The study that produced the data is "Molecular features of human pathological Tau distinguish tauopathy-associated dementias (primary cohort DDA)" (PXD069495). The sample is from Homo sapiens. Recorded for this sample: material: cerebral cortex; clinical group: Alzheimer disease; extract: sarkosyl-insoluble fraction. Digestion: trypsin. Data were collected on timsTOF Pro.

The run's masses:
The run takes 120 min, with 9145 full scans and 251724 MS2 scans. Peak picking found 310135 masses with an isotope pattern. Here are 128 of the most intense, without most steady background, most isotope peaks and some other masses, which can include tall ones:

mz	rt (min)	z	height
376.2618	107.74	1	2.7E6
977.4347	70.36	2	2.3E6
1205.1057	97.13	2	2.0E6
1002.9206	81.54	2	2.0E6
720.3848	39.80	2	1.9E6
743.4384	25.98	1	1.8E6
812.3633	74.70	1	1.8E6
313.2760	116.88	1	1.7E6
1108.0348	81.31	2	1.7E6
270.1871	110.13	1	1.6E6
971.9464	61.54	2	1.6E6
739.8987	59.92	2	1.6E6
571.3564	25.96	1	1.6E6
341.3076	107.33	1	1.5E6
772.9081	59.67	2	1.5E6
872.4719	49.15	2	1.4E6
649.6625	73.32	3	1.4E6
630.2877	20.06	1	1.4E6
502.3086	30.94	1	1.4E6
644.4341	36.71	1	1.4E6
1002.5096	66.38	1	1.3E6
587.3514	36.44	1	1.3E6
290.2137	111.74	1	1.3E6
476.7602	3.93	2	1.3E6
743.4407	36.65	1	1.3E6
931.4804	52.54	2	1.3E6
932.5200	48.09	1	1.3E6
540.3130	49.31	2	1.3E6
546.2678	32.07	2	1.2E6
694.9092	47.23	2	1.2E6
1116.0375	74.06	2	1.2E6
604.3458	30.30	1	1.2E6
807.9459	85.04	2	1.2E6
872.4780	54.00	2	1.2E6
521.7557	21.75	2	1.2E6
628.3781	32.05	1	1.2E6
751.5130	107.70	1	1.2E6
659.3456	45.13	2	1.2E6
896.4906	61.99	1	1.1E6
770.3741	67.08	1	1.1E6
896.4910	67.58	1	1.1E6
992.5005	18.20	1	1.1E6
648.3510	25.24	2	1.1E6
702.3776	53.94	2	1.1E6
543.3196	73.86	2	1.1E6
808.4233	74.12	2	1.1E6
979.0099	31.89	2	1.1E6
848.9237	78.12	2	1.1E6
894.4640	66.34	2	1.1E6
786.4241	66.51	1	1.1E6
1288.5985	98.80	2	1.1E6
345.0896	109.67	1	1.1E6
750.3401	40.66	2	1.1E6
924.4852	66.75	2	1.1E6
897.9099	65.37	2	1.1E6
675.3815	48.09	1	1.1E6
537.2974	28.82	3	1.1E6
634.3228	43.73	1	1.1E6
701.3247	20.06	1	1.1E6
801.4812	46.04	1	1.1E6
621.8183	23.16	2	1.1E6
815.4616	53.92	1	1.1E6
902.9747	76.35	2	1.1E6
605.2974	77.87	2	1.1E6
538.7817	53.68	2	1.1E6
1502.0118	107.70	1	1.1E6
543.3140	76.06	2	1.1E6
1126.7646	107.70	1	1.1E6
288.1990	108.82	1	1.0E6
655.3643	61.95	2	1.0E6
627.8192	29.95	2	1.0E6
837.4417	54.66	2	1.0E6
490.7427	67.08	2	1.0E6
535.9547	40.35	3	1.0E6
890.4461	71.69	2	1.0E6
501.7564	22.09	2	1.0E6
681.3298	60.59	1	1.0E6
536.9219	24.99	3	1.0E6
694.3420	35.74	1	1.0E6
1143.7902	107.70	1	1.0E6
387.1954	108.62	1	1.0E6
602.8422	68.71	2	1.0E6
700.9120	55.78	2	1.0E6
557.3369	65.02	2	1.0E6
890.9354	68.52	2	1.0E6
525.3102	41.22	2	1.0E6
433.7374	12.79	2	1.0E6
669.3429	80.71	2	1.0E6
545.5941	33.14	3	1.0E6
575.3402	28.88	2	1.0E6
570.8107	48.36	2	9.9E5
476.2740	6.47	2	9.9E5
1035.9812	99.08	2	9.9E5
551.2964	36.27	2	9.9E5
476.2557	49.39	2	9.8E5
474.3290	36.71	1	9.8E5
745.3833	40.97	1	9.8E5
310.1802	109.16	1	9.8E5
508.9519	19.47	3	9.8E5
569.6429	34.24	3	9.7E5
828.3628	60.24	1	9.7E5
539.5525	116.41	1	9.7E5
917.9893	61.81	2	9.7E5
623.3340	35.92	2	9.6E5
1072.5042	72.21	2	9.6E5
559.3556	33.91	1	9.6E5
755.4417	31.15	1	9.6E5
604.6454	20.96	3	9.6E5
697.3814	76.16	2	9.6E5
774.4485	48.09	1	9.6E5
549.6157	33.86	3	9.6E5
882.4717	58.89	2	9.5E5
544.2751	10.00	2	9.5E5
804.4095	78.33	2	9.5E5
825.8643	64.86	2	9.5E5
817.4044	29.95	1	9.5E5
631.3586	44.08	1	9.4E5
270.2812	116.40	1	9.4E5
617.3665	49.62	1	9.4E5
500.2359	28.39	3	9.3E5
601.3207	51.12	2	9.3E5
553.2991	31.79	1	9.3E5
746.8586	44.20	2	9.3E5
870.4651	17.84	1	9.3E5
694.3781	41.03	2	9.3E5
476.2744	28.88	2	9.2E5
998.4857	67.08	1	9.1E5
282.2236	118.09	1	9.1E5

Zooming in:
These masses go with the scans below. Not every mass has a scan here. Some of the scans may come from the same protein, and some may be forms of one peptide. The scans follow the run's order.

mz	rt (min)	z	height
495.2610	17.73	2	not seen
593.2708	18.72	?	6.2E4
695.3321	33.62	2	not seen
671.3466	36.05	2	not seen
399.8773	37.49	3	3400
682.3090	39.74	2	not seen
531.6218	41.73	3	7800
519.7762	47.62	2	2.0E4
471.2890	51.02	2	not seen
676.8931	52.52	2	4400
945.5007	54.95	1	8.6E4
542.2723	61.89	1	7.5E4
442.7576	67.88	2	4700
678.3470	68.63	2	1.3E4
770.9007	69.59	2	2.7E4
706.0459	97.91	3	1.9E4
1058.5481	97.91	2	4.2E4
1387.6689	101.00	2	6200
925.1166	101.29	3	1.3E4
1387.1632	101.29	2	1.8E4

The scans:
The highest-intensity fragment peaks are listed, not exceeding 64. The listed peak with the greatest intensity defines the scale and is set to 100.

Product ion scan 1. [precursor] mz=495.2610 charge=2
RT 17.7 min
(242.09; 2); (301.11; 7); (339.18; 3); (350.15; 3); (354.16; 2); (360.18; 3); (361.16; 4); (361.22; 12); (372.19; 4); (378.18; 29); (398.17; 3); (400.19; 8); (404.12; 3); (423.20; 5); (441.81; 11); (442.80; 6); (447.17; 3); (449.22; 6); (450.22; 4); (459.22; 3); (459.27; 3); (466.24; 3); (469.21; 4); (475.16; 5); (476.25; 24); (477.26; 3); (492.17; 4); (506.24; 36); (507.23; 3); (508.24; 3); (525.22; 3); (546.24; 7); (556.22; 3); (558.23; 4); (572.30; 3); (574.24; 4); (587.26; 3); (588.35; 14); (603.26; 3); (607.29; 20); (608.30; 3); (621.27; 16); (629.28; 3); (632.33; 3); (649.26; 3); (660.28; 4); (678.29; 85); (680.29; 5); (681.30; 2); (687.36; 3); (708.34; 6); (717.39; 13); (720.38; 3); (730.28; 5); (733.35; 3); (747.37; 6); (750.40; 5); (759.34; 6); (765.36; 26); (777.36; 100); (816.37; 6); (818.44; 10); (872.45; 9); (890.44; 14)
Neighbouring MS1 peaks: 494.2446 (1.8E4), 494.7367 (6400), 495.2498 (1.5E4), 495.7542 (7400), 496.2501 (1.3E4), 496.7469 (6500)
Best match: VIVGDGAC(pam)GK
Probability: 99%
Source protein: Transforming protein RhoA (RHOA, P61586) (or a close relative)
Explained peaks:
(242.09; 2) <unknown>; (301.11; 7) <int GDGA>; (339.18; 3) <unknown>; (350.15; 3) <unknown>; (354.16; 2) <unknown>; (360.18; 3) <unknown>; (361.16; 4) <y3-NH3>; (361.22; 12) <unknown>; (372.19; 4) <unknown>; (378.18; 29) <y3>; (398.17; 3) <unknown>; (400.19; 8) <unknown>; (404.12; 3) <unknown>; (423.20; 5) <unknown>; (441.81; 11) <unknown>; (442.80; 6) <unknown>; (447.17; 3) <unknown>; (449.22; 6) <y4>; (450.22; 4) <unknown>; (459.22; 3) <unknown>; (459.27; 3) <unknown>; (466.24; 3) <unknown>; (469.21; 4) <unknown>; (475.16; 5) <unknown>; (476.25; 24) <unknown>; (477.26; 3) <unknown>; (492.17; 4) <unknown>; (506.24; 36) <y5>; (507.23; 3) <unknown>; (508.24; 3) <unknown>; (525.22; 3) <unknown>; (546.24; 7) <unknown>; (556.22; 3) <unknown>; (558.23; 4) <unknown>; (572.30; 3) <unknown>; (574.24; 4) <unknown>; (587.26; 3) <unknown>; (588.35; 14) <unknown>; (603.26; 3) <y6-H2O>; (607.29; 20) <unknown>; (608.30; 3) <unknown>; (621.27; 16) <y6>; (629.28; 3) <unknown>; (632.33; 3) <unknown>; (649.26; 3) <unknown>; (660.28; 4) <y7-H2O>; (678.29; 85) <y7>; (680.29; 5) <unknown>; (681.30; 2) <unknown>; (687.36; 3) <unknown>; (708.34; 6) <unknown>; (717.39; 13) <unknown>; (720.38; 3) <unknown>; (730.28; 5) <unknown>; (733.35; 3) <unknown>; (747.37; 6) <unknown>; (750.40; 5) <unknown>; (759.34; 6) <y8-H2O>; (765.36; 26) <unknown>; (777.36; 100) <y8>; (816.37; 6) <unknown>; (818.44; 10) <unknown>; (872.45; 9) <y9-H2O>; (890.44; 14) <y9>

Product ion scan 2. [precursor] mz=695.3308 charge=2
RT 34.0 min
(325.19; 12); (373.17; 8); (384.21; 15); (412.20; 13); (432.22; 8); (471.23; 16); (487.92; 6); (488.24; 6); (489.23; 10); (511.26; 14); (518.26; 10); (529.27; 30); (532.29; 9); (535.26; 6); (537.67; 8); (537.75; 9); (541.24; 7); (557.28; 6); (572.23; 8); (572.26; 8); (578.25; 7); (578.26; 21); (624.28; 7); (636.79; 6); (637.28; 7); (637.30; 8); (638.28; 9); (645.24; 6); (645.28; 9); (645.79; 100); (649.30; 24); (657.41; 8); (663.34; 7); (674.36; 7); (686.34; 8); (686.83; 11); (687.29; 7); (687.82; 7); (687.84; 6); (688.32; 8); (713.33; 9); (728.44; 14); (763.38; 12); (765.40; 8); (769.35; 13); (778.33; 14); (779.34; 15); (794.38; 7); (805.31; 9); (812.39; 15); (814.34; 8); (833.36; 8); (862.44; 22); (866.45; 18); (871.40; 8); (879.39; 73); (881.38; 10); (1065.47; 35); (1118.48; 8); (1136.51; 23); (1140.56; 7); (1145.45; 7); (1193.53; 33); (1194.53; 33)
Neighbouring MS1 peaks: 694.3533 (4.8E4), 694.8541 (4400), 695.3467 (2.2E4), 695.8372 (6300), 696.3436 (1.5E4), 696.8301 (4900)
Best match: VPGAWTEAC(pam)EQK
Probability: 99%
Source protein: Cytosolic 10-formyltetrahydrofolate dehydrogenase (ALDH1L1, O75891)
Explained peaks:
(325.19; 12) <b4>; (373.17; 8) <unknown>; (384.21; 15) <unknown>; (412.20; 13) <int PGAW>; (432.22; 8) <unknown>; (471.23; 16) <unknown>; (487.92; 6) <unknown>; (488.24; 6) <unknown>; (489.23; 10) <unknown>; (511.26; 14) <b5>; (518.26; 10) <unknown>; (529.27; 30) <unknown>; (532.29; 9) <unknown>; (535.26; 6) <unknown>; (537.67; 8) <unknown>; (537.75; 9) <unknown>; (541.24; 7) <unknown>; (557.28; 6) <unknown>; (572.23; 8) <unknown>; (572.26; 8) <unknown>; (578.25; 7) <unknown>; (578.26; 21) <y4>; (624.28; 7) <unknown>; (636.79; 6) <y11-H2O²⁺>; (637.28; 7) <y11-NH3²⁺>; (637.30; 8) <y11-H2O²⁺ 13C>; (638.28; 9) <unknown>; (645.24; 6) <unknown>; (645.28; 9) <unknown>; (645.79; 100) <y11²⁺>; (649.30; 24) <y5>; (657.41; 8) <unknown>; (663.34; 7) <unknown>; (674.36; 7) <unknown>; (686.34; 8) <unknown>; (686.83; 11) <unknown>; (687.29; 7) <unknown>; (687.82; 7) <unknown>; (687.84; 6) <unknown>; (688.32; 8) <unknown>; (713.33; 9) <unknown>; (728.44; 14) <unknown>; (763.38; 12) <unknown>; (765.40; 8) <unknown>; (769.35; 13) <unknown>; (778.33; 14) <y6>; (779.34; 15) <unknown>; (794.38; 7) <b8-H2O>; (805.31; 9) <unknown>; (812.39; 15) <b8>; (814.34; 8) <unknown>; (833.36; 8) <unknown>; (862.44; 22) <unknown>; (866.45; 18) <unknown>; (871.40; 8) <unknown>; (879.39; 73) <y7>; (881.38; 10) <unknown>; (1065.47; 35) <y8>; (1118.48; 8) <y9-H2O>; (1136.51; 23) <y9>; (1140.56; 7) <unknown>; (1145.45; 7) <unknown>; (1193.53; 33) <y10>; (1194.53; 33) <y10 13C>

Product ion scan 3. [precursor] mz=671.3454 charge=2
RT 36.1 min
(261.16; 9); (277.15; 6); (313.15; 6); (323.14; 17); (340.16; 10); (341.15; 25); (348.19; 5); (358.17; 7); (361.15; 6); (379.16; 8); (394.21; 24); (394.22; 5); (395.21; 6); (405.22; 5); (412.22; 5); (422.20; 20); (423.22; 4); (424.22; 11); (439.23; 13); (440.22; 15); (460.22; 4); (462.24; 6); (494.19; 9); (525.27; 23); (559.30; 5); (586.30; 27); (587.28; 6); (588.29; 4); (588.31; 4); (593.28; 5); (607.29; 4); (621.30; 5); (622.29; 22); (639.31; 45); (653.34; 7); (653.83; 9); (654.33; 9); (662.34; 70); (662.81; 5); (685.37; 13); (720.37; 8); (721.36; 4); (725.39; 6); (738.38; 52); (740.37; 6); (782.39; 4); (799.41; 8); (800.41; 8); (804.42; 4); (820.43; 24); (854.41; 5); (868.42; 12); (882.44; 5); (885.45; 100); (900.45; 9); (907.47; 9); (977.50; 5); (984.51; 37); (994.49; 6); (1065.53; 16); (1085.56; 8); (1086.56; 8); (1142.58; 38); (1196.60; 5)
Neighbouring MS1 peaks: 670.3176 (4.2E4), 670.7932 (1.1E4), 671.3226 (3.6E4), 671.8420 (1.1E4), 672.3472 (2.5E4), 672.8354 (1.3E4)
Best match: QAGTVFVNTYNK
Probability: 99%
Source protein: Cytosolic 10-formyltetrahydrofolate dehydrogenase (ALDH1L1, O75891)
Explained peaks:
(261.16; 9) <y2>; (277.15; 6) <unknown>; (313.15; 6) <unknown>; (323.14; 17) <unknown>; (340.16; 10) <b4-H2O>; (341.15; 25) <b4-NH3>; (348.19; 5) <int TVF>; (358.17; 7) <b4>; (361.15; 6) <int NTY-H2O>; (379.16; 8) <int NTY>; (394.21; 24) <unknown>; (394.22; 5) <unknown>; (395.21; 6) <unknown>; (405.22; 5) <int GTVF>; (412.22; 5) <unknown>; (422.20; 20) <unknown>; (423.22; 4) <unknown>; (424.22; 11) <y3>; (439.23; 13) <b5-H2O>; (440.22; 15) <b5-NH3>; (460.22; 4) <unknown>; (462.24; 6) <int FVNT>; (494.19; 9) <unknown>; (525.27; 23) <y4>; (559.30; 5) <unknown>; (586.30; 27) <b6-H2O>; (587.28; 6) <b6-NH3>; (588.29; 4) <unknown>; (588.31; 4) <unknown>; (593.28; 5) <unknown>; (607.29; 4) <unknown>; (621.30; 5) <y5-H2O>; (622.29; 22) <y5-NH3>; (639.31; 45) <y5>; (653.34; 7) <unknown>; (653.83; 9) <unknown>; (654.33; 9) <unknown>; (662.34; 70) <p-H2O²⁺>; (662.81; 5) <unknown>; (685.37; 13) <b7-H2O>; (720.37; 8) <y6-H2O>; (721.36; 4) <y6-NH3>; (725.39; 6) <unknown>; (738.38; 52) <y6>; (740.37; 6) <unknown>; (782.39; 4) <unknown>; (799.41; 8) <b8-H2O>; (800.41; 8) <b8-H2O 13C>; (804.42; 4) <unknown>; (820.43; 24) <unknown>; (854.41; 5) <unknown>; (868.42; 12) <y7-NH3>; (882.44; 5) <unknown>; (885.45; 100) <y7>; (900.45; 9) <b9-H2O>; (907.47; 9) <unknown>; (977.50; 5) <unknown>; (984.51; 37) <y8>; (994.49; 6) <unknown>; (1065.53; 16) <unknown>; (1085.56; 8) <y9>; (1086.56; 8) <y9 13C>; (1142.58; 38) <y10>; (1196.60; 5) <y11-NH3>

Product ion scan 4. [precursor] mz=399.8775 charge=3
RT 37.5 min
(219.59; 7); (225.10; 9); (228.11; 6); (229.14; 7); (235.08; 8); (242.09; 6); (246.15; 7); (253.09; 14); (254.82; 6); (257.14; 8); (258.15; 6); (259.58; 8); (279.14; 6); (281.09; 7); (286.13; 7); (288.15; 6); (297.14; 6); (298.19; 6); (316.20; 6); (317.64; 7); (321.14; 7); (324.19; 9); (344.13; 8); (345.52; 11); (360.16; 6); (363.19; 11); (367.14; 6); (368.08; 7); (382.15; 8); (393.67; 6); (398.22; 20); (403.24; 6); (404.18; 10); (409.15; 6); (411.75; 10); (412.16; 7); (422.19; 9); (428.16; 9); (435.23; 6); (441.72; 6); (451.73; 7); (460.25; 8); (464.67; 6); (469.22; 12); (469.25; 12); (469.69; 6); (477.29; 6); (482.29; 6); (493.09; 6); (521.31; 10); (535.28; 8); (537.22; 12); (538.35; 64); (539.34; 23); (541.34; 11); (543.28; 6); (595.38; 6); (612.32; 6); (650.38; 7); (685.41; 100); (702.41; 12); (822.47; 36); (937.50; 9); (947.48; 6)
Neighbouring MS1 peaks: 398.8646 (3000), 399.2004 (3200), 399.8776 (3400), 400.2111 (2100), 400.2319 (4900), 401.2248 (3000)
Best match: YPDHFHLLR
Probability: 95%
Source protein: Serine/threonine-protein phosphatase 5 (PPP5C, P53041)
Explained peaks:
(219.59; 7) <unknown>; (225.10; 9) <unknown>; (228.11; 6) <unknown>; (229.14; 7) <unknown>; (235.08; 8) <unknown>; (242.09; 6) <unknown>; (246.15; 7) <unknown>; (253.09; 14) <unknown>; (254.82; 6) <unknown>; (257.14; 8) <unknown>; (258.15; 6) <unknown>; (259.58; 8) <unknown>; (279.14; 6) <unknown>; (281.09; 7) <unknown>; (286.13; 7) <unknown>; (288.15; 6) <unknown>; (297.14; 6) <unknown>; (298.19; 6) <unknown>; (316.20; 6) <unknown>; (317.64; 7) <unknown>; (321.14; 7) <unknown>; (324.19; 9) <unknown>; (344.13; 8) <unknown>; (345.52; 11) <y8³⁺>; (360.16; 6) <unknown>; (363.19; 11) <unknown>; (367.14; 6) <unknown>; (368.08; 7) <unknown>; (382.15; 8) <unknown>; (393.67; 6) <unknown>; (398.22; 20) <int FHL>; (403.24; 6) <unknown>; (404.18; 10) <unknown>; (409.15; 6) <unknown>; (411.75; 10) <unknown>; (412.16; 7) <unknown>; (422.19; 9) <int HFH>; (428.16; 9) <unknown>; (435.23; 6) <unknown>; (441.72; 6) <unknown>; (451.73; 7) <unknown>; (460.25; 8) <y7-H2O²⁺>; (464.67; 6) <unknown>; (469.22; 12) <unknown>; (469.25; 12) <y7²⁺>; (469.69; 6) <unknown>; (477.29; 6) <unknown>; (482.29; 6) <unknown>; (493.09; 6) <unknown>; (521.31; 10) <unknown>; (535.28; 8) <int HFHL>; (537.22; 12) <int DHFH>; (538.35; 64) <y4>; (539.34; 23) <unknown>; (541.34; 11) <unknown>; (543.28; 6) <unknown>; (595.38; 6) <unknown>; (612.32; 6) <unknown>; (650.38; 7) <unknown>; (685.41; 100) <y5>; (702.41; 12) <unknown>; (822.47; 36) <y6>; (937.50; 9) <y7>; (947.48; 6) <unknown>

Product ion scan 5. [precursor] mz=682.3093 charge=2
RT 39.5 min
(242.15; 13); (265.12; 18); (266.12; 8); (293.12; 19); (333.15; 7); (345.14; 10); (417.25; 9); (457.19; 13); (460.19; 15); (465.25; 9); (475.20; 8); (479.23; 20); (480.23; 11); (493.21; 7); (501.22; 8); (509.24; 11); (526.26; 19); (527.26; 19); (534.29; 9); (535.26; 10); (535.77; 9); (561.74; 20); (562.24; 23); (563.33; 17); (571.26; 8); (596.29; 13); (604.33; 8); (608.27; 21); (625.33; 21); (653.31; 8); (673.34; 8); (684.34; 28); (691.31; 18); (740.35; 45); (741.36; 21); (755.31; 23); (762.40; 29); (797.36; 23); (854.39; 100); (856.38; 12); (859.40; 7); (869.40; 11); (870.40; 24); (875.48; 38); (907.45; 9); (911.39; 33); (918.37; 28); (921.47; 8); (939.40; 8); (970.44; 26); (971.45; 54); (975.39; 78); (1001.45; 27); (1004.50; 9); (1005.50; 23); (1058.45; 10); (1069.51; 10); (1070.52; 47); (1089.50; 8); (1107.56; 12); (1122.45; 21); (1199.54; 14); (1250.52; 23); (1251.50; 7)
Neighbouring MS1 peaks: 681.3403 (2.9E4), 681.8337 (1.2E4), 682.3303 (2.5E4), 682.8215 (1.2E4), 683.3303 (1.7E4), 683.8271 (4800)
Best match: IGAFGYM(ox)EC(pam)SAK
Probability: 99%
Source protein: Transforming protein RhoA (RHOA, P61586)
Explained peaks:
(242.15; 13) <b3>; (265.12; 18) <unknown>; (266.12; 8) <unknown>; (293.12; 19) <unknown>; (333.15; 7) <unknown>; (345.14; 10) <unknown>; (417.25; 9) <unknown>; (457.19; 13) <unknown>; (460.19; 15) <unknown>; (465.25; 9) <unknown>; (475.20; 8) <unknown>; (479.23; 20) <y4>; (480.23; 11) <unknown>; (493.21; 7) <unknown>; (501.22; 8) <unknown>; (509.24; 11) <unknown>; (526.26; 19) <unknown>; (527.26; 19) <unknown>; (534.29; 9) <unknown>; (535.26; 10) <unknown>; (535.77; 9) <unknown>; (561.74; 20) <y9²⁺>; (562.24; 23) <y9²⁺ 13C>; (563.33; 17) <unknown>; (571.26; 8) <unknown>; (596.29; 13) <unknown>; (604.33; 8) <unknown>; (608.27; 21) <y5>; (625.33; 21) <unknown>; (653.31; 8) <unknown>; (673.34; 8) <unknown>; (684.34; 28) <unknown>; (691.31; 18) <y6-CH4SO>; (740.35; 45) <unknown>; (741.36; 21) <unknown>; (755.31; 23) <y6>; (762.40; 29) <unknown>; (797.36; 23) <unknown>; (854.39; 100) <unknown>; (856.38; 12) <unknown>; (859.40; 7) <unknown>; (869.40; 11) <unknown>; (870.40; 24) <unknown>; (875.48; 38) <unknown>; (907.45; 9) <unknown>; (911.39; 33) <y8-CH4SO>; (918.37; 28) <y7>; (921.47; 8) <unknown>; (939.40; 8) <unknown>; (970.44; 26) <unknown>; (971.45; 54) <unknown>; (975.39; 78) <y8>; (1001.45; 27) <unknown>; (1004.50; 9) <unknown>; (1005.50; 23) <unknown>; (1058.45; 10) <unknown>; (1069.51; 10) <unknown>; (1070.52; 47) <unknown>; (1089.50; 8) <unknown>; (1107.56; 12) <unknown>; (1122.45; 21) <unknown>; (1199.54; 14) <unknown>; (1250.52; 23) <y11>; (1251.50; 7) <unknown>

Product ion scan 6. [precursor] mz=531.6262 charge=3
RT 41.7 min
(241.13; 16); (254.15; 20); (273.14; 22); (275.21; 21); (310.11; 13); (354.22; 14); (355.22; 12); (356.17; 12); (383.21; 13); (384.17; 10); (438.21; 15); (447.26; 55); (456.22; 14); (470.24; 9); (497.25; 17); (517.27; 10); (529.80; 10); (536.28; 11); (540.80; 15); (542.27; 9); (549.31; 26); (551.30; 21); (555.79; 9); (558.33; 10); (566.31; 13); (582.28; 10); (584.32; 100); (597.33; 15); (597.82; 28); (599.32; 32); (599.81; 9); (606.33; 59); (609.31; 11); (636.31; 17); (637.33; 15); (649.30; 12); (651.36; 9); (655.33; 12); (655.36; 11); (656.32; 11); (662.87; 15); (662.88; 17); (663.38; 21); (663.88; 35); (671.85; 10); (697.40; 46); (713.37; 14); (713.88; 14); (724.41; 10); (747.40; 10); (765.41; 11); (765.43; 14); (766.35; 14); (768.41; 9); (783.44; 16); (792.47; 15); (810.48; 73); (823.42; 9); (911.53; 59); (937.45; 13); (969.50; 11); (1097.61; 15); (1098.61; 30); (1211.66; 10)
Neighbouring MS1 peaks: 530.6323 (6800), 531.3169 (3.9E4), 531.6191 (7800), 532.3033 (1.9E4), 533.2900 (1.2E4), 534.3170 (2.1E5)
Best match: GAS(-h2o)AINWTLIHGDKK
Probability: 85%
Source protein: Cytosolic 10-formyltetrahydrofolate dehydrogenase (ALDH1L1, O75891)
Explained peaks:
(241.13; 16) <unknown>; (254.15; 20) <int S(-h2o)AI>; (273.14; 22) <unknown>; (275.21; 21) <y2>; (310.11; 13) <int HGD>; (354.22; 14) <unknown>; (355.22; 12) <unknown>; (356.17; 12) <unknown>; (383.21; 13) <unknown>; (384.17; 10) <unknown>; (438.21; 15) <int HGDK>; (447.26; 55) <y4>; (456.22; 14) <unknown>; (470.24; 9) <unknown>; (497.25; 17) <unknown>; (517.27; 10) <unknown>; (529.80; 10) <unknown>; (536.28; 11) <unknown>; (540.80; 15) <y9-NH3²⁺>; (542.27; 9) <unknown>; (549.31; 26) <y9²⁺>; (551.30; 21) <unknown>; (555.79; 9) <unknown>; (558.33; 10) <unknown>; (566.31; 13) <y5-H2O>; (582.28; 10) <unknown>; (584.32; 100) <y5>; (597.33; 15) <y10-H2O²⁺>; (597.82; 28) <y10-NH3²⁺>; (599.32; 32) <unknown>; (599.81; 9) <unknown>; (606.33; 59) <y10²⁺>; (609.31; 11) <unknown>; (636.31; 17) <unknown>; (637.33; 15) <unknown>; (649.30; 12) <unknown>; (651.36; 9) <unknown>; (655.33; 12) <unknown>; (655.36; 11) <unknown>; (656.32; 11) <unknown>; (662.87; 15) <y11²⁺>; (662.88; 17) <unknown>; (663.38; 21) <unknown>; (663.88; 35) <unknown>; (671.85; 10) <unknown>; (697.40; 46) <y6>; (713.37; 14) <unknown>; (713.88; 14) <unknown>; (724.41; 10) <unknown>; (747.40; 10) <unknown>; (765.41; 11) <unknown>; (765.43; 14) <unknown>; (766.35; 14) <b8-NH3>; (768.41; 9) <y14²⁺>; (783.44; 16) <unknown>; (792.47; 15) <y7-H2O>; (810.48; 73) <y7>; (823.42; 9) <unknown>; (911.53; 59) <y8>; (937.45; 13) <unknown>; (969.50; 11) <unknown>; (1097.61; 15) <y9>; (1098.61; 30) <unknown>; (1211.66; 10) <y10>

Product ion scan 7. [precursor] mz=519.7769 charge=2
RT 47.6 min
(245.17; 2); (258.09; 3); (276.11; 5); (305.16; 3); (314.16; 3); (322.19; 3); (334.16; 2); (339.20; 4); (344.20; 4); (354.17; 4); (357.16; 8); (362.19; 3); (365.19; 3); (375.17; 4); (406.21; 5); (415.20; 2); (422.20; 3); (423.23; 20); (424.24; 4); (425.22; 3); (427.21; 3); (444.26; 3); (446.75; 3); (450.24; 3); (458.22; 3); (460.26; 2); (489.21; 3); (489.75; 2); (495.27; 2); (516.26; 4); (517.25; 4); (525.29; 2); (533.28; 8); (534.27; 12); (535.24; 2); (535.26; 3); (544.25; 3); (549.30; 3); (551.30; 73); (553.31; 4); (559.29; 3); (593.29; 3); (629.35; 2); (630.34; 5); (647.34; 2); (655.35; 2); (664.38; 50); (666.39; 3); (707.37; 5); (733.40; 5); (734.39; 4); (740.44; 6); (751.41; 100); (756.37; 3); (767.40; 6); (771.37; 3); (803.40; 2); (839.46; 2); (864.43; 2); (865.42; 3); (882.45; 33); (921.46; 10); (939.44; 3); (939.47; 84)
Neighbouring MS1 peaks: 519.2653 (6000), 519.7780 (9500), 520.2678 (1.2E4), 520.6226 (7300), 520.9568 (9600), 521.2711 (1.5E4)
Best match: VGMSIQTFR
Probability: 99%
Source protein: Cytosolic 10-formyltetrahydrofolate dehydrogenase (ALDH1L1, O75891)
Explained peaks:
(245.17; 2) <unknown>; (258.09; 3) <unknown>; (276.11; 5) <unknown>; (305.16; 3) <unknown>; (314.16; 3) <unknown>; (322.19; 3) <y2>; (334.16; 2) <unknown>; (339.20; 4) <unknown>; (344.20; 4) <unknown>; (354.17; 4) <unknown>; (357.16; 8) <b4-H2O>; (362.19; 3) <unknown>; (365.19; 3) <unknown>; (375.17; 4) <unknown>; (406.21; 5) <unknown>; (415.20; 2) <unknown>; (422.20; 3) <unknown>; (423.23; 20) <y3>; (424.24; 4) <unknown>; (425.22; 3) <unknown>; (427.21; 3) <unknown>; (444.26; 3) <unknown>; (446.75; 3) <unknown>; (450.24; 3) <unknown>; (458.22; 3) <unknown>; (460.26; 2) <unknown>; (489.21; 3) <unknown>; (489.75; 2) <unknown>; (495.27; 2) <unknown>; (516.26; 4) <unknown>; (517.25; 4) <unknown>; (525.29; 2) <unknown>; (533.28; 8) <y4-H2O>; (534.27; 12) <y4-NH3>; (535.24; 2) <unknown>; (535.26; 3) <unknown>; (544.25; 3) <unknown>; (549.30; 3) <unknown>; (551.30; 73) <y4>; (553.31; 4) <unknown>; (559.29; 3) <unknown>; (593.29; 3) <unknown>; (629.35; 2) <unknown>; (630.34; 5) <unknown>; (647.34; 2) <y5-NH3>; (655.35; 2) <unknown>; (664.38; 50) <y5>; (666.39; 3) <unknown>; (707.37; 5) <unknown>; (733.40; 5) <y6-H2O>; (734.39; 4) <y6-NH3>; (740.44; 6) <unknown>; (751.41; 100) <y6>; (756.37; 3) <unknown>; (767.40; 6) <unknown>; (771.37; 3) <unknown>; (803.40; 2) <unknown>; (839.46; 2) <unknown>; (864.43; 2) <b8>; (865.42; 3) <y7-NH3>; (882.45; 33) <y7>; (921.46; 10) <y8-H2O>; (939.44; 3) <unknown>; (939.47; 84) <y8>

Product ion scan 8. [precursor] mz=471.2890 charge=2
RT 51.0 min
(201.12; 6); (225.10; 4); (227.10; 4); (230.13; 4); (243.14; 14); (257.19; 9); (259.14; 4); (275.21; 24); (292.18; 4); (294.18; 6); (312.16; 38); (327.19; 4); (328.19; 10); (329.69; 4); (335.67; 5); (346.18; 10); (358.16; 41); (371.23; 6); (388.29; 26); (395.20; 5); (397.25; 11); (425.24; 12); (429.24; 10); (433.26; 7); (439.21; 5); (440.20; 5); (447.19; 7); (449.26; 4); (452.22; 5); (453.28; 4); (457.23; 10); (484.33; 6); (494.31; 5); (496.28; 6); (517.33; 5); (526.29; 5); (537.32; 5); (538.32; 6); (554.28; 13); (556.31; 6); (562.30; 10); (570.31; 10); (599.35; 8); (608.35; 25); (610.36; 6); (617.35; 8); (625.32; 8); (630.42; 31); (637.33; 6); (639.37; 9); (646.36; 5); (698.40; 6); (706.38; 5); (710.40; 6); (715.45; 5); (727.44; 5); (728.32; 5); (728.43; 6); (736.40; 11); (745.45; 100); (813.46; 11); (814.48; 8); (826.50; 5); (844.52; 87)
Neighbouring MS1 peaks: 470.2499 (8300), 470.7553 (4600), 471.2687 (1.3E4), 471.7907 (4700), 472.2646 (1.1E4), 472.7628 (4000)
Best match: PVDLELKK
Probability: 99%
Source protein: Prefoldin subunit 1 (PFDN1, O60925)
Explained peaks:
(201.12; 6) <unknown>; (225.10; 4) <unknown>; (227.10; 4) <unknown>; (230.13; 4) <unknown>; (243.14; 14) <int LE>; (257.19; 9) <unknown>; (259.14; 4) <unknown>; (275.21; 24) <y2>; (292.18; 4) <unknown>; (294.18; 6) <unknown>; (312.16; 38) <b3>; (327.19; 4) <unknown>; (328.19; 10) <int VDL>; (329.69; 4) <unknown>; (335.67; 5) <unknown>; (346.18; 10) <unknown>; (358.16; 41) <int DLE>; (371.23; 6) <int ELK>; (388.29; 26) <y3>; (395.20; 5) <unknown>; (397.25; 11) <a4>; (425.24; 12) <b4>; (429.24; 10) <unknown>; (433.26; 7) <unknown>; (439.21; 5) <unknown>; (440.20; 5) <unknown>; (447.19; 7) <unknown>; (449.26; 4) <unknown>; (452.22; 5) <unknown>; (453.28; 4) <unknown>; (457.23; 10) <int VDLE>; (484.33; 6) <unknown>; (494.31; 5) <unknown>; (496.28; 6) <unknown>; (517.33; 5) <y4>; (526.29; 5) <a5>; (537.32; 5) <unknown>; (538.32; 6) <unknown>; (554.28; 13) <b5>; (556.31; 6) <unknown>; (562.30; 10) <unknown>; (570.31; 10) <unknown>; (599.35; 8) <unknown>; (608.35; 25) <unknown>; (610.36; 6) <unknown>; (617.35; 8) <unknown>; (625.32; 8) <unknown>; (630.42; 31) <y5>; (637.33; 6) <unknown>; (639.37; 9) <unknown>; (646.36; 5) <unknown>; (698.40; 6) <unknown>; (706.38; 5) <unknown>; (710.40; 6) <unknown>; (715.45; 5) <unknown>; (727.44; 5) <y6-H2O>; (728.32; 5) <unknown>; (728.43; 6) <y6-NH3>; (736.40; 11) <unknown>; (745.45; 100) <y6>; (813.46; 11) <unknown>; (814.48; 8) <unknown>; (826.50; 5) <y7-H2O>; (844.52; 87) <y7>

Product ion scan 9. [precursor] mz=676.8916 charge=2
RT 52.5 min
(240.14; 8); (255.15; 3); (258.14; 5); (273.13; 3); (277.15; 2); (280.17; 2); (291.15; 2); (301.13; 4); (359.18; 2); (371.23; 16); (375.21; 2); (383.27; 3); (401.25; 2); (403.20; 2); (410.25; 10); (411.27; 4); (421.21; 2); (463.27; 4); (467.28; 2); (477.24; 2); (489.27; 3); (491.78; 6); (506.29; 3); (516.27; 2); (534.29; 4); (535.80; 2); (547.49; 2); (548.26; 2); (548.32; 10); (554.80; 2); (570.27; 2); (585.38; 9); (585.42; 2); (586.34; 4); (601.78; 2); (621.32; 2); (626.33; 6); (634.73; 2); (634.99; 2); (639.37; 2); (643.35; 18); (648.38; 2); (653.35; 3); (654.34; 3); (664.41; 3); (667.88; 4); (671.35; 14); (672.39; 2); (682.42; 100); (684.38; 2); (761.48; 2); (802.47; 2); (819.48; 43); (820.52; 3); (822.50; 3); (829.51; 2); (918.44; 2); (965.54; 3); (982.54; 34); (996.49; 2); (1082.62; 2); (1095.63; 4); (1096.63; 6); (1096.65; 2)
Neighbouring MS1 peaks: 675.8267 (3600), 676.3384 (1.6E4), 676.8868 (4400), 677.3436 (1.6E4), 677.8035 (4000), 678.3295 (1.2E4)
Best match: GSIIYHPSLLPR
Probability: 95%
Source protein: Cytosolic 10-formyltetrahydrofolate dehydrogenase (ALDH1L1, O75891) (or a close relative)
Explained peaks:
(240.14; 8) <b3-H2O>; (255.15; 3) <y2-NH3>; (258.14; 5) <b3>; (273.13; 3) <unknown>; (277.15; 2) <int IY>; (280.17; 2) <unknown>; (291.15; 2) <unknown>; (301.13; 4) <unknown>; (359.18; 2) <unknown>; (371.23; 16) <b4>; (375.21; 2) <unknown>; (383.27; 3) <unknown>; (401.25; 2) <y7-H2O²⁺>; (403.20; 2) <unknown>; (410.25; 10) <y7²⁺>; (411.27; 4) <unknown>; (421.21; 2) <unknown>; (463.27; 4) <unknown>; (467.28; 2) <unknown>; (477.24; 2) <unknown>; (489.27; 3) <unknown>; (491.78; 6) <y8²⁺>; (506.29; 3) <a5>; (516.27; 2) <unknown>; (534.29; 4) <b5>; (535.80; 2) <unknown>; (547.49; 2) <unknown>; (548.26; 2) <unknown>; (548.32; 10) <y9²⁺>; (554.80; 2) <unknown>; (570.27; 2) <unknown>; (585.38; 9) <y5>; (585.42; 2) <unknown>; (586.34; 4) <unknown>; (601.78; 2) <unknown>; (621.32; 2) <unknown>; (626.33; 6) <unknown>; (634.73; 2) <unknown>; (634.99; 2) <unknown>; (639.37; 2) <y11-H2O²⁺>; (643.35; 18) <a6>; (648.38; 2) <y11²⁺>; (653.35; 3) <b6-H2O>; (654.34; 3) <unknown>; (664.41; 3) <y6-H2O>; (667.88; 4) <p-H2O²⁺>; (671.35; 14) <b6>; (672.39; 2) <unknown>; (682.42; 100) <y6>; (684.38; 2) <unknown>; (761.48; 2) <unknown>; (802.47; 2) <unknown>; (819.48; 43) <y7>; (820.52; 3) <unknown>; (822.50; 3) <unknown>; (829.51; 2) <unknown>; (918.44; 2) <unknown>; (965.54; 3) <unknown>; (982.54; 34) <y8>; (996.49; 2) <unknown>; (1082.62; 2) <unknown>; (1095.63; 4) <y9>; (1096.63; 6) <unknown>; (1096.65; 2) <unknown>

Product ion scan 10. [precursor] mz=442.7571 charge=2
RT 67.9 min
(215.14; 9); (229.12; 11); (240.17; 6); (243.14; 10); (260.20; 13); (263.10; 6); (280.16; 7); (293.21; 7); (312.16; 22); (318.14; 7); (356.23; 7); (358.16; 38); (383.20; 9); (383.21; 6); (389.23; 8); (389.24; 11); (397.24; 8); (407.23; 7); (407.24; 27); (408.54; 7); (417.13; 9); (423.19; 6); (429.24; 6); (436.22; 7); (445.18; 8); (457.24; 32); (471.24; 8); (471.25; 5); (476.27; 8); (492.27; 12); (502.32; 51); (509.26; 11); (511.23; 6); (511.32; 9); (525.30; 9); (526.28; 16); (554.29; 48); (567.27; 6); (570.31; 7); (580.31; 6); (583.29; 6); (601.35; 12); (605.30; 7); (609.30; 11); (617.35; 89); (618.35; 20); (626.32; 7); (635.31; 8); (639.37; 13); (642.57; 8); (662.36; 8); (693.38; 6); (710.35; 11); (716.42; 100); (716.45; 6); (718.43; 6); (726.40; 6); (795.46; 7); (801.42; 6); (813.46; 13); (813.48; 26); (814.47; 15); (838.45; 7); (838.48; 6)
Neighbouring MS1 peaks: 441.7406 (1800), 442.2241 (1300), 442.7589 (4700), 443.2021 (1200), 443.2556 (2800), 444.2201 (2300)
Best match: APVDLELK
Probability: 99%
Source protein: Prefoldin subunit 1 (PFDN1, O60925)
Explained peaks:
(215.14; 9) <unknown>; (229.12; 11) <unknown>; (240.17; 6) <a3>; (243.14; 10) <unknown>; (260.20; 13) <y2>; (263.10; 6) <unknown>; (280.16; 7) <unknown>; (293.21; 7) <unknown>; (312.16; 22) <int PVD>; (318.14; 7) <unknown>; (356.23; 7) <unknown>; (358.16; 38) <int DLE>; (383.20; 9) <b4>; (383.21; 6) <unknown>; (389.23; 8) <unknown>; (389.24; 11) <y3>; (397.24; 8) <unknown>; (407.23; 7) <unknown>; (407.24; 27) <y7²⁺>; (408.54; 7) <unknown>; (417.13; 9) <unknown>; (423.19; 6) <unknown>; (429.24; 6) <unknown>; (436.22; 7) <unknown>; (445.18; 8) <unknown>; (457.24; 32) <unknown>; (471.24; 8) <unknown>; (471.25; 5) <unknown>; (476.27; 8) <unknown>; (492.27; 12) <unknown>; (502.32; 51) <y4>; (509.26; 11) <unknown>; (511.23; 6) <unknown>; (511.32; 9) <unknown>; (525.30; 9) <unknown>; (526.28; 16) <unknown>; (554.29; 48) <int PVDLE>; (567.27; 6) <unknown>; (570.31; 7) <unknown>; (580.31; 6) <unknown>; (583.29; 6) <unknown>; (601.35; 12) <unknown>; (605.30; 7) <unknown>; (609.30; 11) <unknown>; (617.35; 89) <y5>; (618.35; 20) <unknown>; (626.32; 7) <unknown>; (635.31; 8) <unknown>; (639.37; 13) <unknown>; (642.57; 8) <unknown>; (662.36; 8) <unknown>; (693.38; 6) <unknown>; (710.35; 11) <unknown>; (716.42; 100) <y6>; (716.45; 6) <unknown>; (718.43; 6) <unknown>; (726.40; 6) <unknown>; (795.46; 7) <y7-H2O>; (801.42; 6) <unknown>; (813.46; 13) <unknown>; (813.48; 26) <y7>; (814.47; 15) <unknown>; (838.45; 7) <unknown>; (838.48; 6) <unknown>

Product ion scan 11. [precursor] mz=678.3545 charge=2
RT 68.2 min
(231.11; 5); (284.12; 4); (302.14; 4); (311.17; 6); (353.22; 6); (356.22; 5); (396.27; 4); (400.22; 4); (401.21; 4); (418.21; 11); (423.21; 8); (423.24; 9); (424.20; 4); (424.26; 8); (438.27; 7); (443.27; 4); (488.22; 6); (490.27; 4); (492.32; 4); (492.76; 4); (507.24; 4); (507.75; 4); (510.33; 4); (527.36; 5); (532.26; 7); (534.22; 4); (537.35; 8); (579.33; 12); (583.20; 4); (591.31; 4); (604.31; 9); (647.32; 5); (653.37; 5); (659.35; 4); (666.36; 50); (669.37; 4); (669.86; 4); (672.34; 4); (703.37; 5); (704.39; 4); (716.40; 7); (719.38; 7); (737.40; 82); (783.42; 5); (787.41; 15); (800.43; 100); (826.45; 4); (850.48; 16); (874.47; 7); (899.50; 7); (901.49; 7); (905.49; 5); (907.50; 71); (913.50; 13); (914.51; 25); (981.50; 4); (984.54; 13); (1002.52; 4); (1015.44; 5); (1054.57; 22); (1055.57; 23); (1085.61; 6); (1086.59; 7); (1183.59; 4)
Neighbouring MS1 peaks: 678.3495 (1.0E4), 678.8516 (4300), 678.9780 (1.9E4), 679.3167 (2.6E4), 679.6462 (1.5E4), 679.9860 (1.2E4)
Best match: ATEFGLASGVFTR
Probability: 99%
Source protein: Cytosolic 10-formyltetrahydrofolate dehydrogenase (ALDH1L1, O75891)
Explained peaks:
(231.11; 5) <unknown>; (284.12; 4) <b3-H2O>; (302.14; 4) <b3>; (311.17; 6) <unknown>; (353.22; 6) <unknown>; (356.22; 5) <unknown>; (396.27; 4) <unknown>; (400.22; 4) <unknown>; (401.21; 4) <unknown>; (418.21; 11) <unknown>; (423.21; 8) <unknown>; (423.24; 9) <y3>; (424.20; 4) <unknown>; (424.26; 8) <unknown>; (438.27; 7) <unknown>; (443.27; 4) <unknown>; (488.22; 6) <b5-H2O>; (490.27; 4) <unknown>; (492.32; 4) <unknown>; (492.76; 4) <unknown>; (507.24; 4) <unknown>; (507.75; 4) <unknown>; (510.33; 4) <unknown>; (527.36; 5) <unknown>; (532.26; 7) <unknown>; (534.22; 4) <unknown>; (537.35; 8) <unknown>; (579.33; 12) <y5>; (583.20; 4) <unknown>; (591.31; 4) <unknown>; (604.31; 9) <unknown>; (647.32; 5) <unknown>; (653.37; 5) <unknown>; (659.35; 4) <unknown>; (666.36; 50) <y6>; (669.37; 4) <unknown>; (669.86; 4) <unknown>; (672.34; 4) <b7-H2O>; (703.37; 5) <unknown>; (704.39; 4) <unknown>; (716.40; 7) <unknown>; (719.38; 7) <y7-H2O>; (737.40; 82) <y7>; (783.42; 5) <unknown>; (787.41; 15) <unknown>; (800.43; 100) <unknown>; (826.45; 4) <unknown>; (850.48; 16) <y8>; (874.47; 7) <unknown>; (899.50; 7) <unknown>; (901.49; 7) <unknown>; (905.49; 5) <unknown>; (907.50; 71) <y9>; (913.50; 13) <unknown>; (914.51; 25) <unknown>; (981.50; 4) <unknown>; (984.54; 13) <unknown>; (1002.52; 4) <unknown>; (1015.44; 5) <unknown>; (1054.57; 22) <y10>; (1055.57; 23) <y10 13C>; (1085.61; 6) <unknown>; (1086.59; 7) <unknown>; (1183.59; 4) <y11>

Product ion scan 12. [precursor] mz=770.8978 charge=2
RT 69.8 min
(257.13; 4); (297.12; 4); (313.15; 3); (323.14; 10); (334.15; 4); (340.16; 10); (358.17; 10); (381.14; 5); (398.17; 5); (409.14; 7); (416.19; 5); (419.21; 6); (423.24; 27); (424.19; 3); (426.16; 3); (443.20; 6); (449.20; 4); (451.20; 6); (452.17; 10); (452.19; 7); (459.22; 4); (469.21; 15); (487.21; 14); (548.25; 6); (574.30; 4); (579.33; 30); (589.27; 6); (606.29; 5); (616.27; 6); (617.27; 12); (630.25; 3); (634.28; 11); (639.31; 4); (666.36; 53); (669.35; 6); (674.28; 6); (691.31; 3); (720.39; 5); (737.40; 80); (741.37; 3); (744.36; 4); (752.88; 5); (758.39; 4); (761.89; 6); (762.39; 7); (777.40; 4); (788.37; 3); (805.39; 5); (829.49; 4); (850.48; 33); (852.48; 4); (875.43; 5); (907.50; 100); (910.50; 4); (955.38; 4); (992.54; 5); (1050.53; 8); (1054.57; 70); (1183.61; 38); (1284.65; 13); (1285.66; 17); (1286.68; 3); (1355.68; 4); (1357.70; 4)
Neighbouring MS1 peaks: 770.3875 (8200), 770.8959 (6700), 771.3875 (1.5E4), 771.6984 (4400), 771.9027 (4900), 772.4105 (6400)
Relative to scan 11, this peptide measures about 185.09 Da heavier. Shared peaks include scan 11's y3, y5, y6, y7, y8, y9, y10 and y11. Shifted by that mass: scan 11's b3 to 487.21 (b5 here).
Best match: ANATEFGLASGVFTR
Probability: 99%
Source protein: Cytosolic 10-formyltetrahydrofolate dehydrogenase (ALDH1L1, O75891)
Explained peaks:
(257.13; 4) <b3>; (297.12; 4) <unknown>; (313.15; 3) <unknown>; (323.14; 10) <unknown>; (334.15; 4) <unknown>; (340.16; 10) <b4-H2O>; (358.17; 10) <b4>; (381.14; 5) <unknown>; (398.17; 5) <unknown>; (409.14; 7) <unknown>; (416.19; 5) <unknown>; (419.21; 6) <unknown>; (423.24; 27) <y3>; (424.19; 3) <unknown>; (426.16; 3) <unknown>; (443.20; 6) <unknown>; (449.20; 4) <int ATEF>; (451.20; 6) <unknown>; (452.17; 10) <unknown>; (452.19; 7) <unknown>; (459.22; 4) <a5>; (469.21; 15) <b5-H2O>; (487.21; 14) <b5>; (548.25; 6) <unknown>; (574.30; 4) <unknown>; (579.33; 30) <y5>; (589.27; 6) <unknown>; (606.29; 5) <a6>; (616.27; 6) <b6-H2O>; (617.27; 12) <unknown>; (630.25; 3) <unknown>; (634.28; 11) <b6>; (639.31; 4) <unknown>; (666.36; 53) <y6>; (669.35; 6) <y13-H2O²⁺>; (674.28; 6) <b7-NH3>; (691.31; 3) <b7>; (720.39; 5) <unknown>; (737.40; 80) <y7>; (741.37; 3) <unknown>; (744.36; 4) <unknown>; (752.88; 5) <unknown>; (758.39; 4) <unknown>; (761.89; 6) <p-H2O²⁺>; (762.39; 7) <p-NH3²⁺>; (777.40; 4) <unknown>; (788.37; 3) <unknown>; (805.39; 5) <unknown>; (829.49; 4) <unknown>; (850.48; 33) <y8>; (852.48; 4) <unknown>; (875.43; 5) <b9>; (907.50; 100) <y9>; (910.50; 4) <unknown>; (955.38; 4) <unknown>; (992.54; 5) <unknown>; (1050.53; 8) <unknown>; (1054.57; 70) <y10>; (1183.61; 38) <y11>; (1284.65; 13) <y12>; (1285.66; 17) <y12 13C>; (1286.68; 3) <unknown>; (1355.68; 4) <y13>; (1357.70; 4) <unknown>

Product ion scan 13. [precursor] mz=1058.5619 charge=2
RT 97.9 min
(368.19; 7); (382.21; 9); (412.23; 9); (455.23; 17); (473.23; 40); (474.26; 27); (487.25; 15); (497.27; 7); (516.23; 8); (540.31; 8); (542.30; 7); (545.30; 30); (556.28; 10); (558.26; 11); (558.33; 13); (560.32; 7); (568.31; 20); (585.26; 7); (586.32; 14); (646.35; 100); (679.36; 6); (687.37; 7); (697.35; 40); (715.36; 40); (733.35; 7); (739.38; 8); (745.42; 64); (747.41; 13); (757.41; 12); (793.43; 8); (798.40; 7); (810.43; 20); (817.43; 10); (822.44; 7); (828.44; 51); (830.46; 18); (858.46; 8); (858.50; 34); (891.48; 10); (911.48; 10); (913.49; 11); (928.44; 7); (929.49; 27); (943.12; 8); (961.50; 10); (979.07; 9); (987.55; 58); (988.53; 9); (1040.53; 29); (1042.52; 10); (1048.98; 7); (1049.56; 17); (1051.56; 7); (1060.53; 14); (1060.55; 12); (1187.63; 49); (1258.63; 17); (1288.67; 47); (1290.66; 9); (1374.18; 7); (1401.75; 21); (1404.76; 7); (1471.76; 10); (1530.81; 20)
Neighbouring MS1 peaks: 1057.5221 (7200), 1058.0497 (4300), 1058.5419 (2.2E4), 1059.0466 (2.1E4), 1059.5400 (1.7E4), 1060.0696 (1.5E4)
Best match: GAASSVLELTEAELVTAEAVR
Probability: 99%
Source protein: Cytosolic 10-formyltetrahydrofolate dehydrogenase (ALDH1L1, O75891)
Explained peaks:
(368.19; 7) <unknown>; (382.21; 9) <unknown>; (412.23; 9) <unknown>; (455.23; 17) <b6-H2O>; (473.23; 40) <b6>; (474.26; 27) <y4>; (487.25; 15) <unknown>; (497.27; 7) <unknown>; (516.23; 8) <unknown>; (540.31; 8) <unknown>; (542.30; 7) <unknown>; (545.30; 30) <y5>; (556.28; 10) <unknown>; (558.26; 11) <unknown>; (558.33; 13) <a7>; (560.32; 7) <unknown>; (568.31; 20) <b7-H2O>; (585.26; 7) <unknown>; (586.32; 14) <b7>; (646.35; 100) <y6>; (679.36; 6) <unknown>; (687.37; 7) <a8>; (697.35; 40) <b8-H2O>; (715.36; 40) <b8>; (733.35; 7) <unknown>; (739.38; 8) <unknown>; (745.42; 64) <y7>; (747.41; 13) <unknown>; (757.41; 12) <unknown>; (793.43; 8) <unknown>; (798.40; 7) <unknown>; (810.43; 20) <b9-H2O>; (817.43; 10) <unknown>; (822.44; 7) <y15²⁺>; (828.44; 51) <b9>; (830.46; 18) <unknown>; (858.46; 8) <unknown>; (858.50; 34) <y8>; (891.48; 10) <unknown>; (911.48; 10) <b10-H2O>; (913.49; 11) <unknown>; (928.44; 7) <unknown>; (929.49; 27) <b10>; (943.12; 8) <unknown>; (961.50; 10) <unknown>; (979.07; 9) <unknown>; (987.55; 58) <y9>; (988.53; 9) <unknown>; (1040.53; 29) <b11-H2O>; (1042.52; 10) <unknown>; (1048.98; 7) <unknown>; (1049.56; 17) <p-H2O²⁺>; (1051.56; 7) <unknown>; (1060.53; 14) <unknown>; (1060.55; 12) <unknown>; (1187.63; 49) <y11>; (1258.63; 17) <b13>; (1288.67; 47) <y12>; (1290.66; 9) <unknown>; (1374.18; 7) <unknown>; (1401.75; 21) <y13>; (1404.76; 7) <unknown>; (1471.76; 10) <unknown>; (1530.81; 20) <y14>

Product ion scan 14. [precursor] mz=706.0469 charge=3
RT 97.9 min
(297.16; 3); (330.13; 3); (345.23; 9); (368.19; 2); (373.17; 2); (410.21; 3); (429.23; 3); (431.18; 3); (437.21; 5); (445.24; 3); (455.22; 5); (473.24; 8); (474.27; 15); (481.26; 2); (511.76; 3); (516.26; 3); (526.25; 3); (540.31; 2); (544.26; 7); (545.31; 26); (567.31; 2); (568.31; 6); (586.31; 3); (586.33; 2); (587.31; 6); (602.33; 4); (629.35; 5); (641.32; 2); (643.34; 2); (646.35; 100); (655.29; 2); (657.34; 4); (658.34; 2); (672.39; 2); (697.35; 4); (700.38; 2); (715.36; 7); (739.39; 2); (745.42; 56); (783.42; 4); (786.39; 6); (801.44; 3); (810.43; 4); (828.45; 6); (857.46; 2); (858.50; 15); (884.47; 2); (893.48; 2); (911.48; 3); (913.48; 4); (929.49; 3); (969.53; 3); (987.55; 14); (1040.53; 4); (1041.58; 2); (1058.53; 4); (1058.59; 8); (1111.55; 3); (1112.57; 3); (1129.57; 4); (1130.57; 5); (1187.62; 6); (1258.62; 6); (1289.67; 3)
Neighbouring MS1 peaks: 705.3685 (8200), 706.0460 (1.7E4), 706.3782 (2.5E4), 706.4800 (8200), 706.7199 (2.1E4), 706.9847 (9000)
The same neutral mass as scan 13, in a different charge state and at about the same time. Recurring here: scan 13's b13, y4, y5, y6, y7, y8, y9 and y11.
Best match: GAASSVLELTEAELVTAEAVR
Probability: 99%
Source protein: Cytosolic 10-formyltetrahydrofolate dehydrogenase (ALDH1L1, O75891)
Explained peaks:
(297.16; 3) <unknown>; (330.13; 3) <int EAE>; (345.23; 9) <y3>; (368.19; 2) <unknown>; (373.17; 2) <int TAEA>; (410.21; 3) <unknown>; (429.23; 3) <int SVLE>; (431.18; 3) <int TEAE>; (437.21; 5) <unknown>; (445.24; 3) <a6>; (455.22; 5) <b6-H2O>; (473.24; 8) <b6>; (474.27; 15) <y4>; (481.26; 2) <unknown>; (511.76; 3) <unknown>; (516.26; 3) <unknown>; (526.25; 3) <unknown>; (540.31; 2) <unknown>; (544.26; 7) <unknown>; (545.31; 26) <y5>; (567.31; 2) <unknown>; (568.31; 6) <b7-H2O>; (586.31; 3) <unknown>; (586.33; 2) <b7>; (587.31; 6) <unknown>; (602.33; 4) <unknown>; (629.35; 5) <unknown>; (641.32; 2) <unknown>; (643.34; 2) <unknown>; (646.35; 100) <y6>; (655.29; 2) <unknown>; (657.34; 4) <unknown>; (658.34; 2) <unknown>; (672.39; 2) <unknown>; (697.35; 4) <b8-H2O>; (700.38; 2) <unknown>; (715.36; 7) <b8>; (739.39; 2) <unknown>; (745.42; 56) <y7>; (783.42; 4) <unknown>; (786.39; 6) <unknown>; (801.44; 3) <unknown>; (810.43; 4) <b9-H2O>; (828.45; 6) <b9>; (857.46; 2) <unknown>; (858.50; 15) <y8>; (884.47; 2) <unknown>; (893.48; 2) <unknown>; (911.48; 3) <b10-H2O>; (913.48; 4) <unknown>; (929.49; 3) <b10>; (969.53; 3) <y9-H2O>; (987.55; 14) <y9>; (1040.53; 4) <b11-H2O>; (1041.58; 2) <unknown>; (1058.53; 4) <b11>; (1058.59; 8) <y10>; (1111.55; 3) <b12-H2O>; (1112.57; 3) <unknown>; (1129.57; 4) <b12>; (1130.57; 5) <b12 13C>; (1187.62; 6) <y11>; (1258.62; 6) <b13>; (1289.67; 3) <unknown>

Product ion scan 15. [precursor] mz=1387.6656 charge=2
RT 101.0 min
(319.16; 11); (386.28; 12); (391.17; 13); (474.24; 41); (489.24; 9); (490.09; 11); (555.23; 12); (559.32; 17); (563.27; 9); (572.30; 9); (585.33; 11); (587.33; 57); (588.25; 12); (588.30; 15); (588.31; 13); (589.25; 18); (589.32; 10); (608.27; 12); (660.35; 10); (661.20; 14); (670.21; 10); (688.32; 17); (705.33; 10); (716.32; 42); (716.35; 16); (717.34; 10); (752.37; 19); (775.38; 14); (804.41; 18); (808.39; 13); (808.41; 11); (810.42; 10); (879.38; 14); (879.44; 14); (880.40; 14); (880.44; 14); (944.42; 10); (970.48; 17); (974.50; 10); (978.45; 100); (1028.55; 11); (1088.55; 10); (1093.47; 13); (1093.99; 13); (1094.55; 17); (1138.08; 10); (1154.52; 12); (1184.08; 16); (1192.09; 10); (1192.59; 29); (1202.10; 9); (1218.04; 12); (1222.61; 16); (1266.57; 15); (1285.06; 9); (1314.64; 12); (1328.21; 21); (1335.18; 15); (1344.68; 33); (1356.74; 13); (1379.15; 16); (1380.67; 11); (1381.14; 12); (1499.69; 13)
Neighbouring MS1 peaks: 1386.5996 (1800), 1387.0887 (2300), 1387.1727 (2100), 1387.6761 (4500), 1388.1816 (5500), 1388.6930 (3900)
Best match: DQFPEVYVPTVFEN(deam)YVADIEVDGK
Probability: 30%
Alternative assignments: DQFPEVYVPTVFENYVADIEVDGK via the M+1 peak, probability 15%
Deamidation and a 13C precursor both add about 1 Da.
Source protein: Transforming protein RhoA (RHOA, P61586), if the peptide is right
Explained peaks for the leading candidate:
(319.16; 11) <y3>; (386.28; 12) <unknown>; (391.17; 13) <unknown>; (474.24; 41) <unknown>; (489.24; 9) <unknown>; (490.09; 11) <unknown>; (555.23; 12) <unknown>; (559.32; 17) <unknown>; (563.27; 9) <unknown>; (572.30; 9) <unknown>; (585.33; 11) <unknown>; (587.33; 57) <unknown>; (588.25; 12) <unknown>; (588.30; 15) <int PEVYV>; (588.31; 13) <unknown>; (589.25; 18) <unknown>; (589.32; 10) <unknown>; (608.27; 12) <unknown>; (660.35; 10) <y6>; (661.20; 14) <unknown>; (670.21; 10) <unknown>; (688.32; 17) <a6>; (705.33; 10) <unknown>; (716.32; 42) <b6>; (716.35; 16) <unknown>; (717.34; 10) <unknown>; (752.37; 19) <unknown>; (775.38; 14) <y7>; (804.41; 18) <unknown>; (808.39; 13) <unknown>; (808.41; 11) <unknown>; (810.42; 10) <unknown>; (879.38; 14) <b7>; (879.44; 14) <unknown>; (880.40; 14) <unknown>; (880.44; 14) <unknown>; (944.42; 10) <unknown>; (970.48; 17) <unknown>; (974.50; 10) <unknown>; (978.45; 100) <b8>; (1028.55; 11) <unknown>; (1088.55; 10) <unknown>; (1093.47; 13) <unknown>; (1093.99; 13) <unknown>; (1094.55; 17) <unknown>; (1138.08; 10) <unknown>; (1154.52; 12) <unknown>; (1184.08; 16) <y21-NH3²⁺>; (1192.09; 10) <unknown>; (1192.59; 29) <y21²⁺>; (1202.10; 9) <unknown>; (1218.04; 12) <unknown>; (1222.61; 16) <unknown>; (1266.57; 15) <unknown>; (1285.06; 9) <unknown>; (1314.64; 12) <unknown>; (1328.21; 21) <unknown>; (1335.18; 15) <unknown>; (1344.68; 33) <unknown>; (1356.74; 13) <unknown>; (1379.15; 16) <p-NH3²⁺>; (1380.67; 11) <unknown>; (1381.14; 12) <unknown>; (1499.69; 13) <y13>

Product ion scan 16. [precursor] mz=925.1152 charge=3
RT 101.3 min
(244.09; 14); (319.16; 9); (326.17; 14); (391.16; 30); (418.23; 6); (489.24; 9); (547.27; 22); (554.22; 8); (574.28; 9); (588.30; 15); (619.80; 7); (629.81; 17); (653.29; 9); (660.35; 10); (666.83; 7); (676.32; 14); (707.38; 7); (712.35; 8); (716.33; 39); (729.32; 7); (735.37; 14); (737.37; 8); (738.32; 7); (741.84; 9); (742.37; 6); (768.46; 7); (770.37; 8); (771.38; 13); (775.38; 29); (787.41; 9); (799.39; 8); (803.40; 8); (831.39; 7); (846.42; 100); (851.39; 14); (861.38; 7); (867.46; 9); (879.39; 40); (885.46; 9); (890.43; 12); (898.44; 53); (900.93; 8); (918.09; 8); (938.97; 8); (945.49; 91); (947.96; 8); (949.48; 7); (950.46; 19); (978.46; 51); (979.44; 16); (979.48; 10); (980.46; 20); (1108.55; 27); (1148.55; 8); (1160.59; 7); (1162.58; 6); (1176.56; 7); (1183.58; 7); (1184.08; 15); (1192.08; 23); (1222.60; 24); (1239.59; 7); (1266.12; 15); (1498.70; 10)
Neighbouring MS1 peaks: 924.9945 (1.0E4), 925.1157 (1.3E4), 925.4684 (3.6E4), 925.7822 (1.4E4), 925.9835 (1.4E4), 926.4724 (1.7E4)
Best match: DQFPEVYVPTVFENYVADIEVDGK
Probability: 99%
Source protein: Transforming protein RhoA (RHOA, P61586)
Explained peaks:
(244.09; 14) <b2>; (319.16; 9) <y3>; (326.17; 14) <int PEV>; (391.16; 30) <b3>; (418.23; 6) <y4>; (489.24; 9) <int PEVY>; (547.27; 22) <y5>; (554.22; 8) <int FENY>; (574.28; 9) <int PTVFE>; (588.30; 15) <int PEVYV>; (619.80; 7) <unknown>; (629.81; 17) <unknown>; (653.29; 9) <unknown>; (660.35; 10) <y6>; (666.83; 7) <unknown>; (676.32; 14) <y12²⁺>; (707.38; 7) <unknown>; (712.35; 8) <unknown>; (716.33; 39) <b6>; (729.32; 7) <unknown>; (735.37; 14) <unknown>; (737.37; 8) <unknown>; (738.32; 7) <unknown>; (741.84; 9) <unknown>; (742.37; 6) <unknown>; (768.46; 7) <unknown>; (770.37; 8) <unknown>; (771.38; 13) <unknown>; (775.38; 29) <y7>; (787.41; 9) <unknown>; (799.39; 8) <y14²⁺>; (803.40; 8) <unknown>; (831.39; 7) <unknown>; (846.42; 100) <y8>; (851.39; 14) <a7>; (861.38; 7) <b7-H2O>; (867.46; 9) <unknown>; (879.39; 40) <b7>; (885.46; 9) <unknown>; (890.43; 12) <unknown>; (898.44; 53) <y16²⁺>; (900.93; 8) <unknown>; (918.09; 8) <unknown>; (938.97; 8) <y17-H2O²⁺>; (945.49; 91) <y9>; (947.96; 8) <y17²⁺>; (949.48; 7) <unknown>; (950.46; 19) <a8>; (978.46; 51) <b8>; (979.44; 16) <unknown>; (979.48; 10) <unknown>; (980.46; 20) <unknown>; (1108.55; 27) <y10>; (1148.55; 8) <unknown>; (1160.59; 7) <unknown>; (1162.58; 6) <unknown>; (1176.56; 7) <b10>; (1183.58; 7) <y21-NH3²⁺>; (1184.08; 15) <y21-NH3²⁺ 13C>; (1192.08; 23) <y21²⁺>; (1222.60; 24) <y11>; (1239.59; 7) <unknown>; (1266.12; 15) <unknown>; (1498.70; 10) <y13>

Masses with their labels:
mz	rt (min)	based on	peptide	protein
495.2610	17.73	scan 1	VIVGDGAC(pam)GK	RHOA (or a close relative)
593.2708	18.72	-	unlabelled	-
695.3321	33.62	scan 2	VPGAWTEAC(pam)EQK	ALDH1L1
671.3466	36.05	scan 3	QAGTVFVNTYNK	ALDH1L1
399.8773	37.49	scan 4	YPDHFHLLR	PPP5C
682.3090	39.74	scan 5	IGAFGYM(ox)EC(pam)SAK	RHOA
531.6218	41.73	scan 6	GAS(-h2o)AINWTLIHGDKK	ALDH1L1
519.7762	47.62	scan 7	VGMSIQTFR	ALDH1L1
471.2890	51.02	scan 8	PVDLELKK	PFDN1
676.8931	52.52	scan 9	GSIIYHPSLLPR	ALDH1L1 (or a close relative)
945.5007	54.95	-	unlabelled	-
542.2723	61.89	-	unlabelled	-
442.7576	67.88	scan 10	APVDLELK	PFDN1
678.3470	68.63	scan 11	ATEFGLASGVFTR	ALDH1L1
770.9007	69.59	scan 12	ANATEFGLASGVFTR	ALDH1L1
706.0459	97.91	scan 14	GAASSVLELTEAELVTAEAVR	ALDH1L1
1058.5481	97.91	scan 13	GAASSVLELTEAELVTAEAVR	ALDH1L1
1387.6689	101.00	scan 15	DQFPEVYVPTVFEN(deam)YVADIEVDGK (only a guess)	RHOA, if the peptide is right
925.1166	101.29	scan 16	DQFPEVYVPTVFENYVADIEVDGK	RHOA
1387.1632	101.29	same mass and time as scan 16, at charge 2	DQFPEVYVPTVFENYVADIEVDGK	RHOA

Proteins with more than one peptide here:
- Scans 1, 5 and 16: 3 peptides of Transforming protein RhoA (RHOA, P61586). These scans cover residues 9-18, 28-51 and 151-162 of its 193 residues. 1 of the peptides could also come from a close relative. Scan 15 may belong here too.
- Scans 2, 3, 6, 7, 9, 11, 12, 13 and 14: 8 peptides of Cytosolic 10-formyltetrahydrofolate dehydrogenase (ALDH1L1, O75891). These scans cover residues 101-112, 115-129, 230-241, 308-328, 523-531, 827-841 and 854-865 of its 902 residues. 1 of the peptides could also come from a close relative.
- Scans 8 and 10: 2 peptides of Prefoldin subunit 1 (PFDN1, O60925). These scans cover residues 3-11 of its 122 residues.